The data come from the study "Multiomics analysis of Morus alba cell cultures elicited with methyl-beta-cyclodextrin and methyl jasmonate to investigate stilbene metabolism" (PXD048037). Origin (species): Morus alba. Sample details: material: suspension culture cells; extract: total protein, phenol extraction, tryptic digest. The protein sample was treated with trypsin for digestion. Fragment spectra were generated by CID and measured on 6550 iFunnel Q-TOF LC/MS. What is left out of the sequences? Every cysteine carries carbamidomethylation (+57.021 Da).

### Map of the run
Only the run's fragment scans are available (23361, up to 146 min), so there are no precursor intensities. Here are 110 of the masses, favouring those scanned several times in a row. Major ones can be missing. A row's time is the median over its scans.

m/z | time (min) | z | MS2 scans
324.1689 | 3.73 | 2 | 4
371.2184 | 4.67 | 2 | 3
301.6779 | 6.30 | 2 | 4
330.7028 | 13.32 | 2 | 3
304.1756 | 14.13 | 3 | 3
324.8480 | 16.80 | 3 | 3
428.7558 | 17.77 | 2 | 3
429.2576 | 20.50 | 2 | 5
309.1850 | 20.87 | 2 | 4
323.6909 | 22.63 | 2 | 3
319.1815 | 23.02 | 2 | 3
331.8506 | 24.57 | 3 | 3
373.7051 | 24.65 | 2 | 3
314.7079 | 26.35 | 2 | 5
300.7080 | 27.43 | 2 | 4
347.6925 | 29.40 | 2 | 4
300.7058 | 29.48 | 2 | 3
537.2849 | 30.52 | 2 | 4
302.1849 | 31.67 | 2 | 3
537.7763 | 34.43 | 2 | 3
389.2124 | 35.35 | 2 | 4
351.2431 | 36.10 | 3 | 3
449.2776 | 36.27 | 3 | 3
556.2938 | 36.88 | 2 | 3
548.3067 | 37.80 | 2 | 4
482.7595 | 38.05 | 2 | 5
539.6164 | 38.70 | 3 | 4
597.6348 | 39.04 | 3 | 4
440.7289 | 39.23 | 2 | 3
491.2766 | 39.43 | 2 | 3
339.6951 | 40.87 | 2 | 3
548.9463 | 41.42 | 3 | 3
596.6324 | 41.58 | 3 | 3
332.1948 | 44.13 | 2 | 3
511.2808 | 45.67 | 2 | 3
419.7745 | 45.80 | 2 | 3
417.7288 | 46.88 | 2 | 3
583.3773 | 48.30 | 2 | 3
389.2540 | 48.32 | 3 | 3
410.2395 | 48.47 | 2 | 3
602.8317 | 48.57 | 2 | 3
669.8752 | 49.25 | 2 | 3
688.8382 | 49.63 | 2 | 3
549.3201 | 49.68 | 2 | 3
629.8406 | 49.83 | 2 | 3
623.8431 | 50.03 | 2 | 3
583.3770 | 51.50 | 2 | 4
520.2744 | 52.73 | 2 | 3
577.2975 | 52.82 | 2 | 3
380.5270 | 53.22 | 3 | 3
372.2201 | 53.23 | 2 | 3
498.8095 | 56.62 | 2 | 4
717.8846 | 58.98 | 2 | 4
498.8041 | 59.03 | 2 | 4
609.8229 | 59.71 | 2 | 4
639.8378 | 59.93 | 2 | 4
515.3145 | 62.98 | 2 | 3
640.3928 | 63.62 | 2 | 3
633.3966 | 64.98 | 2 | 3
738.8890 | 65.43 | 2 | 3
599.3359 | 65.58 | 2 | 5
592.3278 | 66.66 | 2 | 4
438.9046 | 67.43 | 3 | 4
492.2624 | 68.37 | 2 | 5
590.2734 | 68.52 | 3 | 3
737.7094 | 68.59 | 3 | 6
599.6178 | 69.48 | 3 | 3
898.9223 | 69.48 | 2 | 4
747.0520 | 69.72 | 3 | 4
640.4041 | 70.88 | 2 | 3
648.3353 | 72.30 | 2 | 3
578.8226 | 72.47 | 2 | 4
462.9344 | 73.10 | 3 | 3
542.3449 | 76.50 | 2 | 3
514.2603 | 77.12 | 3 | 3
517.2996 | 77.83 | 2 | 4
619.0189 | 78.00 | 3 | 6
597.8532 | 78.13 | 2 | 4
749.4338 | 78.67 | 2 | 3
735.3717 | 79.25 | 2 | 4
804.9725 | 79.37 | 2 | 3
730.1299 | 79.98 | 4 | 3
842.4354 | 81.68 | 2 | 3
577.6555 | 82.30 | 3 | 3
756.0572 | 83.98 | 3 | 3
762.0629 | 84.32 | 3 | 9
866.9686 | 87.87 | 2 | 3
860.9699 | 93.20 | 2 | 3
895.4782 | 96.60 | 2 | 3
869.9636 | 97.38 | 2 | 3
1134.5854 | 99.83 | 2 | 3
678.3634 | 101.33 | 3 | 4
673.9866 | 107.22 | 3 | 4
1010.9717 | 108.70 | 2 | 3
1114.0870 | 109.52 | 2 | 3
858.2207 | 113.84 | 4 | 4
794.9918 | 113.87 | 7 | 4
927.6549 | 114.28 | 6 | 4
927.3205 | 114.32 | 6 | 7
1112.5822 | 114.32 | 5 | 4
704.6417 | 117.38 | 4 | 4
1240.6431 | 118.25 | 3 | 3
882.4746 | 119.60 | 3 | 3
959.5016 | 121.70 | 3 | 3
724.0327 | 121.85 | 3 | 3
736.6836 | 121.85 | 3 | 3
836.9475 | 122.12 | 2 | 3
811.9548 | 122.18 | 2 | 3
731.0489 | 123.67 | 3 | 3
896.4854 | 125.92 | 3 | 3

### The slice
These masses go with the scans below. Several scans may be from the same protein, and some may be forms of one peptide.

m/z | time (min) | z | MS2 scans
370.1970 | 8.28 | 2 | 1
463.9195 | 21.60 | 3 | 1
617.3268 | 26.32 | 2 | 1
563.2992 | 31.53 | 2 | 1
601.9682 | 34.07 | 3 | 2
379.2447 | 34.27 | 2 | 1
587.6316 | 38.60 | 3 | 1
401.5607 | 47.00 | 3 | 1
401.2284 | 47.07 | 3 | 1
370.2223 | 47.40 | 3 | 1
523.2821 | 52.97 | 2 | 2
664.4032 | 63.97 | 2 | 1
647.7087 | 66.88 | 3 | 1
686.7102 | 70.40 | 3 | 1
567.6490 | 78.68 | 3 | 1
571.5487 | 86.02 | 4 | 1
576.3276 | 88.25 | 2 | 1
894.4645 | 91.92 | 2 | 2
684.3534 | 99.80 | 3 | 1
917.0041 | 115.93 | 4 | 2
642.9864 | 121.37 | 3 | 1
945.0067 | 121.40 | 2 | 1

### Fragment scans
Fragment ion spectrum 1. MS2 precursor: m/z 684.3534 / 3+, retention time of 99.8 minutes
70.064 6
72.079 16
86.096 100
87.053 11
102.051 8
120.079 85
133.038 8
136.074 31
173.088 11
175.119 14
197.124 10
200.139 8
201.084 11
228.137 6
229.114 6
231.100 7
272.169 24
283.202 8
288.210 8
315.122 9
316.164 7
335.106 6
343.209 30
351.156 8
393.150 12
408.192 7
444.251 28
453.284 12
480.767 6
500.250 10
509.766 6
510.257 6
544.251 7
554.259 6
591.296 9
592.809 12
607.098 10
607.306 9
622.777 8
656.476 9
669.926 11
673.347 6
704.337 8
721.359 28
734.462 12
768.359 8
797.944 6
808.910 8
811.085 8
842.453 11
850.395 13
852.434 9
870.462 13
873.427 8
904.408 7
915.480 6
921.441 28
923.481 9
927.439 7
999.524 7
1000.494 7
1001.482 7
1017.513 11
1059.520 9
Suggested sequence: no reliable match

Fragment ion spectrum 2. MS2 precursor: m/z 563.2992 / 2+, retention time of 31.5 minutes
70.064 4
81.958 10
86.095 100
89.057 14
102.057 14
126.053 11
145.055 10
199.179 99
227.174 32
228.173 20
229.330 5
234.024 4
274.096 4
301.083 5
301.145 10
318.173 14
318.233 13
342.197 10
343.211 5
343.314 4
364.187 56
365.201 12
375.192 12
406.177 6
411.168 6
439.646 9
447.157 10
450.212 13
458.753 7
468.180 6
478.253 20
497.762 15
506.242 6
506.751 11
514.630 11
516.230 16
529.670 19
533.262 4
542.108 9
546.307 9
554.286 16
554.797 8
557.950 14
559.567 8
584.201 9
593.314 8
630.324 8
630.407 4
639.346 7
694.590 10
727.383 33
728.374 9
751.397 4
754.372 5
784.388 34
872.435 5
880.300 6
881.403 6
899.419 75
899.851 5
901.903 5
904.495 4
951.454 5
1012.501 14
Suggested sequence: ILDGPPGTAER [99%]
From: Poly(RC)-binding protein 1 (L484_024555, W9RHP7, Morus notabilis)
Peak identities: 86.095 imm(L/I), 199.179 a2, 899.419 y9, 364.187 y7^2, 784.388 y8, 727.383 y7, 227.174 b2, 554.286 p-H2O^2, 516.230 y5-NH3, 1012.501 y10, 450.212 y9^2, 375.192 y3, 506.751 y10^2, 342.197 b3, 630.324 y6, 881.403 y9-H2O, 951.454 b10, 751.397 b8, 533.262 y5, 70.064 imm(P)

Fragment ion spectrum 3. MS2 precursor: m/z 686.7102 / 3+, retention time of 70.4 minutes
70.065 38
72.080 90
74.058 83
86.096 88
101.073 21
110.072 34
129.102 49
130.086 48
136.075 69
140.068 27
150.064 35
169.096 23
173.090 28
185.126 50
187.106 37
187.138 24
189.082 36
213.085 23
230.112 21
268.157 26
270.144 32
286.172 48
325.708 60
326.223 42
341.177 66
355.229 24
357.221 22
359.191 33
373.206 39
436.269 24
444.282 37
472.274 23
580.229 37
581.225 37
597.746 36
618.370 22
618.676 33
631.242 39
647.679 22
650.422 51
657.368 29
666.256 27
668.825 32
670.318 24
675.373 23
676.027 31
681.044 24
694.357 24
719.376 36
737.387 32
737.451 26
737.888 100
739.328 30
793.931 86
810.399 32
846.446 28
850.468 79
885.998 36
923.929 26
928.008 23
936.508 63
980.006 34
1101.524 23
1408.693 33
Suggested sequence: VSTAILGAEHDNLSPPPLVK [90%]
From: Dienelactone hydrolase domain-containing protein (L484_010046, W9RU12, Morus notabilis)
Peak identities: 72.080 imm(V), 86.096 imm(L/I), 793.931 y15^2, 74.058 y1^2, 850.468 y16^2, 341.177 b4-H2O, 936.508 y18^2, 325.708 y6^2, 650.422 y6, 129.102 y1-H2O, 130.086 y1-NH3, 373.206 internal STAI, 70.065 imm(P), 187.106 b2, 444.282 a5, 885.998 y17^2, 110.072 imm(H), 1408.693 b14, 359.191 b4, 270.144 b3-H2O, 737.387 y14^2, 737.451 y7, 681.044 p-NH3^3, 472.274 b5, 169.096 b2-H2O, 928.008 y18-NH3^2

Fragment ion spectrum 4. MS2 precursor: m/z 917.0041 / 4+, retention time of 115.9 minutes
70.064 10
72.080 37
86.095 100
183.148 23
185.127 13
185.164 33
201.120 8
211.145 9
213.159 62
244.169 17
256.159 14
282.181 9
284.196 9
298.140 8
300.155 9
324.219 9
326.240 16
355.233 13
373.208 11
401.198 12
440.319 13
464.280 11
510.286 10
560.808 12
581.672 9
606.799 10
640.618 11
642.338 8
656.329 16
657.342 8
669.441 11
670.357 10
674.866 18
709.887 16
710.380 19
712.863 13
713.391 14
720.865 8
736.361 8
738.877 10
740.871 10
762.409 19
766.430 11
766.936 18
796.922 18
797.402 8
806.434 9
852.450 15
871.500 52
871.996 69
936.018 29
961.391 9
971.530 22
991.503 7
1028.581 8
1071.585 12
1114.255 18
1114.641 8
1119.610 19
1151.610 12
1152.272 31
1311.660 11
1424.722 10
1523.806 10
Suggested sequence: IVLAAYGVEHEELVSIAEPLLADLPAVPRPEEPK [90%]
From: Complex III subunit II (L484_005495, W9QJ01, Morus notabilis)
Peak identities: 86.095 imm(L/I), 871.996 y16^2 iso1, 213.159 b2, 871.500 y16^2, 72.080 imm(V), 185.164 a2, 936.018 y17^2, 183.148 internal PL-CO, 971.530 y18^2, 1119.610 y10, 762.409 b14^2, 766.936 y14^2 iso1, 796.922 b15-H2O^2, 244.169 y2, 709.887 y13^2, 326.240 b3, 656.329 b12^2, 852.450 y7, 712.863 b13^2, 185.127 internal LA, 355.233 internal VLAA, 1071.585 y20^2, 1151.610 y32^3, 373.208 y3, 1311.660 b12, 766.430 y14^2, 70.064 imm(P), 1523.806 b14, 1424.722 b13, 284.196 internal VLA, 282.181 internal LPA, 211.145 internal PL, 300.155 y5^2, 298.140 internal AEP

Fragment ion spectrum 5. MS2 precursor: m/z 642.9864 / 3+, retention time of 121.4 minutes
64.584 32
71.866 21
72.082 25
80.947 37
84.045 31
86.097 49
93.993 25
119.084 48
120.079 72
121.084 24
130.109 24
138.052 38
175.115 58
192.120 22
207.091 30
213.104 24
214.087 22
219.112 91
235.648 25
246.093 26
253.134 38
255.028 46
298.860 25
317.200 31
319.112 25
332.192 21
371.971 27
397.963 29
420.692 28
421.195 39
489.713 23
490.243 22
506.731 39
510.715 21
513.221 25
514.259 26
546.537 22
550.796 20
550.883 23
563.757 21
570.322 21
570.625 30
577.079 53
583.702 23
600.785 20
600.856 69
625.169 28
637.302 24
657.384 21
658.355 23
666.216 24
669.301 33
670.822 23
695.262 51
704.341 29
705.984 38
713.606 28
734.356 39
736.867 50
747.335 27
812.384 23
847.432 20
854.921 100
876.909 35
Suggested sequence: none found

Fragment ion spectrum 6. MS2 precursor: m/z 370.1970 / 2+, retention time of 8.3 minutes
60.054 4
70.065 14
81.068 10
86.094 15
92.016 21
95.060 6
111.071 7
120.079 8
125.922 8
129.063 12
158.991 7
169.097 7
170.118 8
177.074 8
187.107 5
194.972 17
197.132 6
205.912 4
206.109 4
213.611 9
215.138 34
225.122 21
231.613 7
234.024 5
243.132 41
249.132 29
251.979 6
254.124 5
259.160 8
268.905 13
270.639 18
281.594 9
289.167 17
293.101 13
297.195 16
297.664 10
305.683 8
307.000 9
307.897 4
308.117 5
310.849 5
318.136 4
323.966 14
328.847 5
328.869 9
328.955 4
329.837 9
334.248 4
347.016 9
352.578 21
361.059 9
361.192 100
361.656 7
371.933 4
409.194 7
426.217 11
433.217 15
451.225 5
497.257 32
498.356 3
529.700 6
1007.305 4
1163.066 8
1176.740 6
Suggested sequence: ELAHGGR [65%]
From: Pre-mRNA-splicing factor SF2 (L484_006187, W9S4L6, Morus notabilis), if the peptide is right
Peak identities: 361.192 p-H2O^2, 243.132 b2, 215.138 a2, 497.257 y5, 249.132 y5^2, 225.122 b2-H2O, 289.167 y3, 86.094 imm(L/I), 433.217 b4-H2O, 426.217 y4, 213.611 y4^2, 409.194 y4-NH3, 451.225 b4

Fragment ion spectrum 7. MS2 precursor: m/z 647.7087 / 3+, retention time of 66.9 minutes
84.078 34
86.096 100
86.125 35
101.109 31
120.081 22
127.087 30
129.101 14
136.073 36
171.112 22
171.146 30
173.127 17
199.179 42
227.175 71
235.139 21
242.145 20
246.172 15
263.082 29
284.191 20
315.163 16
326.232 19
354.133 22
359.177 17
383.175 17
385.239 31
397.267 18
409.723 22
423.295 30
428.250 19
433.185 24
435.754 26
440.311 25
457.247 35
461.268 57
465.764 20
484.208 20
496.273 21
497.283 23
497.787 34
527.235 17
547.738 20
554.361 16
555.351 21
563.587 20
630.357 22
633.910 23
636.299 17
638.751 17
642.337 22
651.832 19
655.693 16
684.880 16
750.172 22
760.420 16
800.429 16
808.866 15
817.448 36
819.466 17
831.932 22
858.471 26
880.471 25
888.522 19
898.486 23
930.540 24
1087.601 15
Suggested sequence: LLVAASQAGSLIGK(carb)QGGTVK [35%] / LLVAASQAGSLIGKQGGTVK(carb) [5%]
The doubt is over which residue is modified.
From: Poly(RC)-binding protein 1 (L484_024555, W9RHP7, Morus notabilis), if the peptide is right
Peak identities, assuming the first: 86.096 imm(L/I), 227.175 b2, 461.268 y5, 199.179 a2, 817.448 y8, 457.247 y9-NH3^2, 880.471 b10-H2O, 930.540 y9, 898.486 b10, 555.351 b6, 465.764 y9^2, 760.420 y7, 315.163 internal GGTV, 684.880 y14-H2O^2, 800.429 y8-NH3, 129.101 y1-H2O

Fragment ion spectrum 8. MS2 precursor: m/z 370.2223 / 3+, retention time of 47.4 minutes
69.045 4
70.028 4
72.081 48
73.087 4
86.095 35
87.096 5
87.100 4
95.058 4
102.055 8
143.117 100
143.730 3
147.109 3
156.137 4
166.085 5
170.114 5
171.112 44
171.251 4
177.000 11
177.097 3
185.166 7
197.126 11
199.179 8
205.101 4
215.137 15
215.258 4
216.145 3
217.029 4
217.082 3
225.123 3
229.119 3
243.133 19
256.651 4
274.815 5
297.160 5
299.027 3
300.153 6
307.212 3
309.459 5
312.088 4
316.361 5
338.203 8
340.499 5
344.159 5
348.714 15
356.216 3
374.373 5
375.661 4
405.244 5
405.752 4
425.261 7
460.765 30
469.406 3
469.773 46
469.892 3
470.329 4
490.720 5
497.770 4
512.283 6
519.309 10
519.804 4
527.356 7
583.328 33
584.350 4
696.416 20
Suggested sequence: AVELIASHLR [99%]
From: Poly(RC)-binding protein 1 (L484_024555, W9RHP7, Morus notabilis)
Peak identities: 143.117 a2, 72.081 imm(V), 469.773 y8^2, 171.112 b2, 86.095 imm(L/I), 583.328 y5, 460.765 y8-H2O^2, 696.416 y6, 243.133 internal EL, 348.714 y6^2, 215.137 internal EL-CO, 519.309 y9^2, 102.055 imm(E), 425.261 y3, 300.153 b3, 87.100 imm(L/I) iso1, 256.651 y4^2, 225.123 internal EL-H2O, 356.216 internal ELI, 229.119 internal VE

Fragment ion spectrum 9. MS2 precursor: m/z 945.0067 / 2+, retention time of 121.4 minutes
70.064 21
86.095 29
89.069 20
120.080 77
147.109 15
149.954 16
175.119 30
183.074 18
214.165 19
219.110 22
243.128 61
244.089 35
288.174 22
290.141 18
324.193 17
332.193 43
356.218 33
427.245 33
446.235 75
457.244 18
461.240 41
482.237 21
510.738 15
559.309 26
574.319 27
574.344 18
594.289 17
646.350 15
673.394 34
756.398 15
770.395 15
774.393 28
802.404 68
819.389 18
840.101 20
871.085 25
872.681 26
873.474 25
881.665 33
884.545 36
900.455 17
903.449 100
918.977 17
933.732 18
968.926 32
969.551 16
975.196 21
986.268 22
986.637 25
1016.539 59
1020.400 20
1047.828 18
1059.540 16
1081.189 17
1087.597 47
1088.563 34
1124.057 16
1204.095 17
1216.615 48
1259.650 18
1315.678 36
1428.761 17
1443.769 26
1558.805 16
Suggested sequence: FALEIVEAITNEIGVDR [99%]
From: Putative 12-oxophytodienoate reductase 11 (L484_014299, W9S0R4, Morus notabilis)
Peak identities: 903.449 y8, 120.080 imm(F), 446.235 y4, 802.404 y7, 1016.539 y9, 1216.615 y11, 1087.597 b10, 332.193 b3, 461.240 b4, 1315.678 y12, 673.394 b6, 356.218 internal LEI, 175.119 y1, 86.095 imm(L/I), 574.319 b5, 1443.769 b13, 559.309 y5, 873.474 b8, 219.110 b2, 290.141 y2, 1428.761 y13, 770.395 y14-H2O^2

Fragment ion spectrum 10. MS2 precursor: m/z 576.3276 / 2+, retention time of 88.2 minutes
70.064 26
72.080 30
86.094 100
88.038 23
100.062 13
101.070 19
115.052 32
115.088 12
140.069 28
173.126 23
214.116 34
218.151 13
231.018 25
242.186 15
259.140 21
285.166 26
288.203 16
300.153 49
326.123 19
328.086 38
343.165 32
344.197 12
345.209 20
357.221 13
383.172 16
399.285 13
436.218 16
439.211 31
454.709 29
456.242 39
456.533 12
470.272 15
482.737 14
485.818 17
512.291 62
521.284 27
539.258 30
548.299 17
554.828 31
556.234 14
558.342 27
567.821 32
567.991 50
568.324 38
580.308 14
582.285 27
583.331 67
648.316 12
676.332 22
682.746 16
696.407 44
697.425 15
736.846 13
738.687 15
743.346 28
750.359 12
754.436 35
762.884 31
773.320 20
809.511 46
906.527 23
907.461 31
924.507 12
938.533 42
Suggested sequence: (carb)-AVELIASHLR [85%]
From: Poly(RC)-binding protein 1 (L484_024555, W9RHP7, Morus notabilis)
Peak identities: 86.094 imm(L/I), 583.331 y5, 512.291 y4, 809.511 y7, 696.407 y6, 938.533 y8, 456.242 b4, 568.324 p-NH3^2 iso1, 214.116 b2, 343.165 b3, 567.821 p-NH3^2, 115.052 b1, 72.080 imm(V), 288.203 y2

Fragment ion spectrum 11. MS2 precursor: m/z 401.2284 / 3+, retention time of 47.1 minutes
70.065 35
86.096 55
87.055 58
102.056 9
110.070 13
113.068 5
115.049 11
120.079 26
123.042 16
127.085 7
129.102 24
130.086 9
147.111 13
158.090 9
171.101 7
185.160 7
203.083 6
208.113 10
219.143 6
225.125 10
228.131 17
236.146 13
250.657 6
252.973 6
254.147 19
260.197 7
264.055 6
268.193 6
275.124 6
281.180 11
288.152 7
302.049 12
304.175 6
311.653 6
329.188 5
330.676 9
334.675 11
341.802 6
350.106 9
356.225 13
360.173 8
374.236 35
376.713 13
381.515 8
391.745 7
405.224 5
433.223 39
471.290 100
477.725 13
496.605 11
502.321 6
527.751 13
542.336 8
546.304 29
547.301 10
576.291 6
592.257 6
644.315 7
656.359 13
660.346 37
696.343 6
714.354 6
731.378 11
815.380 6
Suggested sequence: RFELNAPLNK [99%]
From: Putative 12-oxophytodienoate reductase 11 (L484_014299, W9S0R4, Morus notabilis)
Peak identities: 471.290 y4, 87.055 imm(N), 86.096 imm(L/I), 433.223 b3, 660.346 b5, 70.065 imm(P), 374.236 y3, 546.304 b4, 120.079 imm(F), 129.102 y1-H2O, 228.131 internal LN, 656.359 y6, 147.111 y1, 236.146 y4^2, 356.225 y3-H2O, 376.713 y7-NH3^2, 731.378 b6, 130.086 y1-NH3, 102.056 imm(E), 330.676 b5^2, 542.336 y5, 714.354 b6-NH3, 304.175 b2, 405.224 a3

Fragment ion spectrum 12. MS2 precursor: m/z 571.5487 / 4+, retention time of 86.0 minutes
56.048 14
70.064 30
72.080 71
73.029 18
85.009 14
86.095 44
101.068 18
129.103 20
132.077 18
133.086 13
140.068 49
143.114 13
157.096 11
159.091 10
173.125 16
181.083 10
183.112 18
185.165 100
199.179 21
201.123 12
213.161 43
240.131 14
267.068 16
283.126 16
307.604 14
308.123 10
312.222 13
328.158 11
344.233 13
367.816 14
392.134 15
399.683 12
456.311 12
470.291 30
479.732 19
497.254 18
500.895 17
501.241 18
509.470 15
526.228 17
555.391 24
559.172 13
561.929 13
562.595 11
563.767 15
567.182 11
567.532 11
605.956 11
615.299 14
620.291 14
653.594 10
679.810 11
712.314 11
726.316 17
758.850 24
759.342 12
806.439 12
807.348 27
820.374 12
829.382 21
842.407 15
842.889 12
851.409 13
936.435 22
Suggested sequence: not identified

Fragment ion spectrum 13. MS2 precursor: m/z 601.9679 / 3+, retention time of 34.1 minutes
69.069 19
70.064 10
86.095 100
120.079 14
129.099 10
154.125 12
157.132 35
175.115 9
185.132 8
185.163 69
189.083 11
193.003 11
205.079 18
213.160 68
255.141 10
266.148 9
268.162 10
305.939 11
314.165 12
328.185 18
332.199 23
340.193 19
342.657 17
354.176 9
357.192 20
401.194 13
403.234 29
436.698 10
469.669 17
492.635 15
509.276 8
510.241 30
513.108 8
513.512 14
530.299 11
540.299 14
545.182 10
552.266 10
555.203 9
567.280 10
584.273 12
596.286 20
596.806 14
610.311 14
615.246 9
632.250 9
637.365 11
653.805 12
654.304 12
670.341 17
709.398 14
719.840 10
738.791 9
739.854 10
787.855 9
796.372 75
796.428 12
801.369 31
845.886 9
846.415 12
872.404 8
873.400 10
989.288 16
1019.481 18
Suggested sequence: IVDGLDGDSSHAPPPAGAK [90%]
From: Poly(RC)-binding protein 1 (L484_024555, W9RHP7, Morus notabilis)
Peak identities: 86.095 imm(L/I), 796.372 y17^2, 185.163 a2, 213.160 b2, 596.286 y13^2, 328.185 b3, 670.341 b7, 654.304 y14^2 iso1, 584.273 b12^2, 653.805 y14^2, 637.365 y7, 70.064 imm(P), 787.855 y17-NH3^2, 266.148 internal APP, 872.404 b9

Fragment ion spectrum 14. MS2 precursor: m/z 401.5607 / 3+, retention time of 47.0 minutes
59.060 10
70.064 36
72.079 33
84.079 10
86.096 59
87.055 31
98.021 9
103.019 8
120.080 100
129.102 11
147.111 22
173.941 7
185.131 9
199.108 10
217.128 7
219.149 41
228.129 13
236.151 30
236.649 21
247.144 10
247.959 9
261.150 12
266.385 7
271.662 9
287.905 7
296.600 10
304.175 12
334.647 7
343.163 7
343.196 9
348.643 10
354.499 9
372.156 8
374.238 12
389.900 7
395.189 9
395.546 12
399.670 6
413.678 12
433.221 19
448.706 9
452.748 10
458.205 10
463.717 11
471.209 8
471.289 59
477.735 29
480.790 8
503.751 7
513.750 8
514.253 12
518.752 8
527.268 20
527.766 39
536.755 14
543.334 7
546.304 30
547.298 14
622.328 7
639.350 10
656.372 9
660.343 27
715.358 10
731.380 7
Suggested sequence: RFELNAPLNK picked at isotope +1 [85%]
From: Putative 12-oxophytodienoate reductase 11 (L484_014299, W9S0R4, Morus notabilis)
Peak identities: 120.080 imm(F), 86.096 imm(L/I), 471.289 y4, 70.064 imm(P), 87.055 imm(N), 236.151 y4^2, 546.304 b4, 660.343 b5, 147.111 y1, 433.221 b3, 395.546 p-NH3^3, 304.175 b2, 374.238 y3, 129.102 y1-H2O, 84.079 imm(K-NH3), 639.350 y6-NH3, 656.372 y6, 731.380 b6

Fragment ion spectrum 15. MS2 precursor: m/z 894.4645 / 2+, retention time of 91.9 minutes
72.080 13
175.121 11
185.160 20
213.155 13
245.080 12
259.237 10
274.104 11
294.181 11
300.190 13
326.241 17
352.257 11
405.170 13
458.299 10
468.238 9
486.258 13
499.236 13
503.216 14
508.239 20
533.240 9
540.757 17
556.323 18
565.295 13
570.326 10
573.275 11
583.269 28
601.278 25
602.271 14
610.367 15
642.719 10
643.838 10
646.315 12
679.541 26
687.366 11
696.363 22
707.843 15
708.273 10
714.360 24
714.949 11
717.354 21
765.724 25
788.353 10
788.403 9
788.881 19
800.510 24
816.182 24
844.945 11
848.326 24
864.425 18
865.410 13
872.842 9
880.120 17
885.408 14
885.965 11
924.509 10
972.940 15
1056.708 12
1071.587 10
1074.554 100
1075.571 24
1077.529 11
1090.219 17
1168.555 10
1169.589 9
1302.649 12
Suggested sequence: VLGSEDLPIFALQDDR [99%]
From: Poly(RC)-binding protein 1 (L484_024555, W9RHP7, Morus notabilis)
Peak identities: 1074.554 y9, 583.269 b6-H2O, 601.278 b6, 714.360 b7, 696.363 b7-H2O, 717.354 y6, 864.425 y7, 707.843 y12-NH3^2, 405.170 y3, 72.080 imm(V), 486.258 b5, 646.315 y5, 1302.649 y11, 175.121 y1, 274.104 internal GSE, 885.965 p-NH3^2, 1071.587 b10, 924.509 b9, 533.240 y4, 468.238 b5-H2O

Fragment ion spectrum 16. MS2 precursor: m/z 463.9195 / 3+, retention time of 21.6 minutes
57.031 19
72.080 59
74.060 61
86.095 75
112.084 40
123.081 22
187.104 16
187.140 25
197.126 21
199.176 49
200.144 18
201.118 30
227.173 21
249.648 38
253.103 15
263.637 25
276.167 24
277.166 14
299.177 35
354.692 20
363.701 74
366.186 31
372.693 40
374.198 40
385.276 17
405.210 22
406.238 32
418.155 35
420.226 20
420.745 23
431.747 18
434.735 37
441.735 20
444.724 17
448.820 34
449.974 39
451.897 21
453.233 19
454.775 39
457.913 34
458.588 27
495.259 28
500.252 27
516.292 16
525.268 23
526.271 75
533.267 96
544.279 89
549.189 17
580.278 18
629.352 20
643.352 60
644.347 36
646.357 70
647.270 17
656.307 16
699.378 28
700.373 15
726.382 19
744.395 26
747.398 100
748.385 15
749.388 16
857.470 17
Suggested sequence: RASGATVTIQETR [99%]
From: Poly(RC)-binding protein 1 (L484_024555, W9RHP7, Morus notabilis)
Peak identities: 747.398 y6, 533.267 y4, 544.279 b6, 526.271 b6-H2O, 86.095 imm(L/I), 363.701 b8-H2O^2, 646.357 y5, 74.060 imm(T), 643.352 b7, 72.080 imm(V), 374.198 y6^2, 457.913 p-H2O^3, 744.395 b8, 263.637 b6-H2O^2, 276.167 y2, 405.210 y3, 726.382 b8-H2O, 857.470 b9, 516.292 a6

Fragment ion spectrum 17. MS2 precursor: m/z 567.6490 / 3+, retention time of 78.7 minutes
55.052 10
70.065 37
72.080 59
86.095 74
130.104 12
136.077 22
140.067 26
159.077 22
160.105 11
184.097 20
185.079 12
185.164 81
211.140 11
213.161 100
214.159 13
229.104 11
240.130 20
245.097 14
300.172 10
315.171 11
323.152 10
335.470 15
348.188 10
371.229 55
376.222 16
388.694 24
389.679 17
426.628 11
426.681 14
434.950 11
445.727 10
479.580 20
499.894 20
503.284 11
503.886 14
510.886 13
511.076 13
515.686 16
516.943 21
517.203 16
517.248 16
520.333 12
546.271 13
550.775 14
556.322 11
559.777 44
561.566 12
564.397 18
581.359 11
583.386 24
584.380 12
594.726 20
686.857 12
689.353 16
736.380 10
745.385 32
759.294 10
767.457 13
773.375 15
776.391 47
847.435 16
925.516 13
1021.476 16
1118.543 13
Suggested sequence: VLVTGLPSSASWQDLK [99%]
From: Pre-mRNA-splicing factor SF2 (L484_006187, W9S4L6, Morus notabilis)
Peak identities: 213.161 b2, 185.164 a2, 86.095 imm(L/I), 72.080 imm(V), 371.229 internal LVTG, 776.391 y6, 559.777 y10^2, 70.065 imm(P), 388.694 y6^2, 583.386 b6, 159.077 internal TG, 847.435 y7, 1021.476 y9, 517.203 internal SWQD, 689.353 y5, 550.775 y10-H2O^2, 1118.543 y10, 767.457 b8, 503.284 y4, 736.380 y14-NH3^2

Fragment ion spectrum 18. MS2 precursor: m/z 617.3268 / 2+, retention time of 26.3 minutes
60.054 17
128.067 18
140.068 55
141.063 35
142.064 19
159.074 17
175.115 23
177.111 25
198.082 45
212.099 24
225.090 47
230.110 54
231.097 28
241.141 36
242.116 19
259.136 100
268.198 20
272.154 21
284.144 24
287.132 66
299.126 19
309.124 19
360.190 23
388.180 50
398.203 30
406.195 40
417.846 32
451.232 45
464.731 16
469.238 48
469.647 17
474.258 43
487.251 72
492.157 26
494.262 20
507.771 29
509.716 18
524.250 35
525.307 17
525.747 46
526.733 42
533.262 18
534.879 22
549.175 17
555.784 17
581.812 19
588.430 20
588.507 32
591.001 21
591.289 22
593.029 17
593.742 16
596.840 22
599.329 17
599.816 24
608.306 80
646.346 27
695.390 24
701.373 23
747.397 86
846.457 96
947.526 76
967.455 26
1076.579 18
Compared with scan 16, the neutral mass is about 156.10 Da lighter. Recurring here: scan 16's y4, y5 and y6. Moved by the same mass: that scan's b6 to 388.180 (b5 here), b7 to 487.251 (b6 here), b9 to 701.373 (b8 here).
Suggested sequence: ASGATVTIQETR [99%]
From: Poly(RC)-binding protein 1 (L484_024555, W9RHP7, Morus notabilis)
Peak identities: 259.136 y2-NH3, 846.457 y7, 747.397 y6, 608.306 p-H2O^2, 947.526 y8, 487.251 b6, 287.132 b4, 230.110 internal GAT, 388.180 b5, 469.238 b6-H2O, 474.258 y8^2, 141.063 b2-H2O, 646.346 y5, 212.099 internal GAT-H2O, 175.115 y1, 701.373 b8, 581.812 y11^2, 533.262 y4, 159.074 b2

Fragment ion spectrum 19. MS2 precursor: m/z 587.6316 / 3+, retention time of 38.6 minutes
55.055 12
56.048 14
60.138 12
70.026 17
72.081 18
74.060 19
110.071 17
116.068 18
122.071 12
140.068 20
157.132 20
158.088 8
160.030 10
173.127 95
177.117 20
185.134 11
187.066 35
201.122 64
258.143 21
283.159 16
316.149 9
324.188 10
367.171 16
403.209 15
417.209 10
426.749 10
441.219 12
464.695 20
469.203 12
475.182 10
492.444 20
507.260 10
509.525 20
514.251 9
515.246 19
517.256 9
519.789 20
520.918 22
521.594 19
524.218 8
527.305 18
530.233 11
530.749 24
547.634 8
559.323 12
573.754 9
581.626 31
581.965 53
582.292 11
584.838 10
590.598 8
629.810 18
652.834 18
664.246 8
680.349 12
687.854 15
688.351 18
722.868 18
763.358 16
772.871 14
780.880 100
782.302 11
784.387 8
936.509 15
Suggested sequence: TVGEAHETPHSLVPMR [90%]
From: Putative 12-oxophytodienoate reductase 11 (L484_014299, W9S0R4, Morus notabilis)
Peak identities: 780.880 y14^2, 173.127 a2, 201.122 b2, 581.965 p-H2O^3 iso1, 581.626 p-H2O^3, 520.918 y14^3, 258.143 b3, 74.060 a1, 688.351 y12^2 iso1, 72.081 imm(V), 110.071 imm(H), 403.209 y3, 936.509 y8, 687.854 y12^2, 573.754 b11^2, 158.088 y1-NH3

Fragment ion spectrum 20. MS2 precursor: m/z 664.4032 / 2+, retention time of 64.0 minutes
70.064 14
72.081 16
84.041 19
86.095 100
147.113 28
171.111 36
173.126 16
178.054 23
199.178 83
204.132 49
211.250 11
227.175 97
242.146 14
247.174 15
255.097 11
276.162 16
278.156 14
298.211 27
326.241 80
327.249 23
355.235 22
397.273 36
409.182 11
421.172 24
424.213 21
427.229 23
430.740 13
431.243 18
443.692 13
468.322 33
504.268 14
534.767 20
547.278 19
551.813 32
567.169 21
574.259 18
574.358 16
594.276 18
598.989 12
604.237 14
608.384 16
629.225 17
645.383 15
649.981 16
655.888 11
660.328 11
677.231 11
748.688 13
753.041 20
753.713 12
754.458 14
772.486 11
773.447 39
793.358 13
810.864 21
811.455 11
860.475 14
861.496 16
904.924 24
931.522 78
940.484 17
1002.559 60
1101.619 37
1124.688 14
Suggested sequence: LLVAASQAGSLIGK [99%]
From: Poly(RC)-binding protein 1 (L484_024555, W9RHP7, Morus notabilis)
Peak identities: 86.095 imm(L/I), 227.175 b2, 199.178 a2, 326.241 b3, 931.522 y10, 1002.559 y11, 204.132 y2, 773.447 y8, 1101.619 y12, 397.273 b4, 171.111 internal VA, 468.322 b5, 147.113 y1, 355.235 internal LVAA, 574.358 y6, 72.081 imm(V), 645.383 y7, 754.458 b8, 860.475 y9, 1124.688 b12, 430.740 y9^2, 655.888 p-NH3^2, 811.455 b9

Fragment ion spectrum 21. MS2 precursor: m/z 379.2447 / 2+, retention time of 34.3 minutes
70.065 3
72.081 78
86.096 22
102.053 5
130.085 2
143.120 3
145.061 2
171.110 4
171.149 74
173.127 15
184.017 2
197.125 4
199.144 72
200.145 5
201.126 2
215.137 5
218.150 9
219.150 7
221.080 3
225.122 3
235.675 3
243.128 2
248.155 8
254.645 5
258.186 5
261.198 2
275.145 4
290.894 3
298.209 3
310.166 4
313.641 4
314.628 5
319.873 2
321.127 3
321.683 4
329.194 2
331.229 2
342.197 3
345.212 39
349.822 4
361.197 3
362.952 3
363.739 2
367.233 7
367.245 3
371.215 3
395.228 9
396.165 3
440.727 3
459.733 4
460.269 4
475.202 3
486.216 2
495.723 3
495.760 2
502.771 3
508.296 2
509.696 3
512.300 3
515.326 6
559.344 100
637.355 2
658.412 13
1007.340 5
Suggested sequence: VVVELAK [95%]
From: a variant or close relative of Dienelactone hydrolase domain-containing protein (L484_010046, W9RU12, Morus notabilis)
Peak identities: 559.344 y5, 72.081 imm(V), 171.149 a2, 199.144 b2, 86.096 imm(L/I), 658.412 y6, 218.150 y2, 102.053 imm(E), 460.269 y4, 298.209 b3, 331.229 y3, 201.126 y2-NH3, 130.085 y1-NH3

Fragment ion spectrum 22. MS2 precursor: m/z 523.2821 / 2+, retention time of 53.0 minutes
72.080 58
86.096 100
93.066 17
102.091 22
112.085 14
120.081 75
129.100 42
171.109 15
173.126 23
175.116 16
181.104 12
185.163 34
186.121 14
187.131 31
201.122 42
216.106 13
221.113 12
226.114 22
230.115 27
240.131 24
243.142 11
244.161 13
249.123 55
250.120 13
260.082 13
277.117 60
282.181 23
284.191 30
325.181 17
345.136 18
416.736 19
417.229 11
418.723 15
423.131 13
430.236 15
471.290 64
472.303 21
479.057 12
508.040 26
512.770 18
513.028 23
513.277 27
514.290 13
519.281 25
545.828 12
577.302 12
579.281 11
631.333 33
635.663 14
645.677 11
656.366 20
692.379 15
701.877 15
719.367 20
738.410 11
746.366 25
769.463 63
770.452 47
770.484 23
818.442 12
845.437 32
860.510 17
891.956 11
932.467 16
Compared with scan 11, this peptide measures about 156.11 Da lighter. Shared peaks include scan 11's y4 and y6. Moved by the same mass: scan 11's b3 to 277.117 (b2 here).
Suggested sequence: FELNAPLNK [85%]
From: Putative 12-oxophytodienoate reductase 11 (L484_014299, W9S0R4, Morus notabilis)
Peak identities: 86.096 imm(L/I), 120.081 imm(F), 471.290 y4, 769.463 y7, 277.117 b2, 249.123 a2, 282.181 internal APL, 656.366 y6, 514.290 p-H2O^2

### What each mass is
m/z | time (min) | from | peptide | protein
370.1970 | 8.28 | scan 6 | ELAHGGR (uncertain) | Pre-mRNA-splicing factor SF2 (W9S4L6), if the peptide is right
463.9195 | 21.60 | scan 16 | RASGATVTIQETR | Poly(RC)-binding protein 1 (W9RHP7)
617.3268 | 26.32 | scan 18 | ASGATVTIQETR | Poly(RC)-binding protein 1 (W9RHP7)
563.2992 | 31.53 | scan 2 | ILDGPPGTAER | Poly(RC)-binding protein 1 (W9RHP7)
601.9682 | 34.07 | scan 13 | IVDGLDGDSSHAPPPAGAK | Poly(RC)-binding protein 1 (W9RHP7)
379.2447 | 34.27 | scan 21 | VVVELAK | a variant or close relative of Dienelactone hydrolase domain-containing protein (W9RU12)
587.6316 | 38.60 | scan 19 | TVGEAHETPHSLVPMR | Putative 12-oxophytodienoate reductase 11 (W9S0R4)
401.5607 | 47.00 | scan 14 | RFELNAPLNK picked at isotope +1 | Putative 12-oxophytodienoate reductase 11 (W9S0R4)
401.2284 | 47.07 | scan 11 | RFELNAPLNK | Putative 12-oxophytodienoate reductase 11 (W9S0R4)
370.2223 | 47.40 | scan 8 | AVELIASHLR | Poly(RC)-binding protein 1 (W9RHP7)
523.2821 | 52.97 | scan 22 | FELNAPLNK | Putative 12-oxophytodienoate reductase 11 (W9S0R4)
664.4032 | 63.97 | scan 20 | LLVAASQAGSLIGK | Poly(RC)-binding protein 1 (W9RHP7)
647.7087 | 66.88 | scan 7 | LLVAASQAGSLIGK(carb)QGGTVK (only a guess) | Poly(RC)-binding protein 1 (W9RHP7), if the peptide is right
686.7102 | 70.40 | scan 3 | VSTAILGAEHDNLSPPPLVK | Dienelactone hydrolase domain-containing protein (W9RU12)
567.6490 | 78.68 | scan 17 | VLVTGLPSSASWQDLK | Pre-mRNA-splicing factor SF2 (W9S4L6)
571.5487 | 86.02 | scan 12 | unlabelled | -
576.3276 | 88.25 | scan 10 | (carb)-AVELIASHLR | Poly(RC)-binding protein 1 (W9RHP7)
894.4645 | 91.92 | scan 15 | VLGSEDLPIFALQDDR | Poly(RC)-binding protein 1 (W9RHP7)
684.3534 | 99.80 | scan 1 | unlabelled | -
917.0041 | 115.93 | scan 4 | IVLAAYGVEHEELVSIAEPLLADLPAVPRPEEPK | Complex III subunit II (W9QJ01)
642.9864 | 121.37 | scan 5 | unlabelled | -
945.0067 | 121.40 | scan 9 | FALEIVEAITNEIGVDR | Putative 12-oxophytodienoate reductase 11 (W9S0R4)

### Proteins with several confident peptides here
- Scans 2, 8, 10, 13, 15, 16, 18 and 20: 7 peptides of Poly(RC)-binding protein 1 (L484_024555, W9RHP7, Morus notabilis). These scans cover residues 105-115, 143-161, 166-179, 197-212, 226-235 and 372-384 of its 462 residues. Scan 7 may belong here too.
- Scans 3 and 21: 2 peptides of Dienelactone hydrolase domain-containing protein (L484_010046, W9RU12, Morus notabilis) or of its close relatives.
- Scans 9, 11, 14, 19 and 22: 4 peptides of Putative 12-oxophytodienoate reductase 11 (L484_014299, W9S0R4, Morus notabilis). These scans cover residues 215-231, 278-293 and 338-347 of its 372 residues.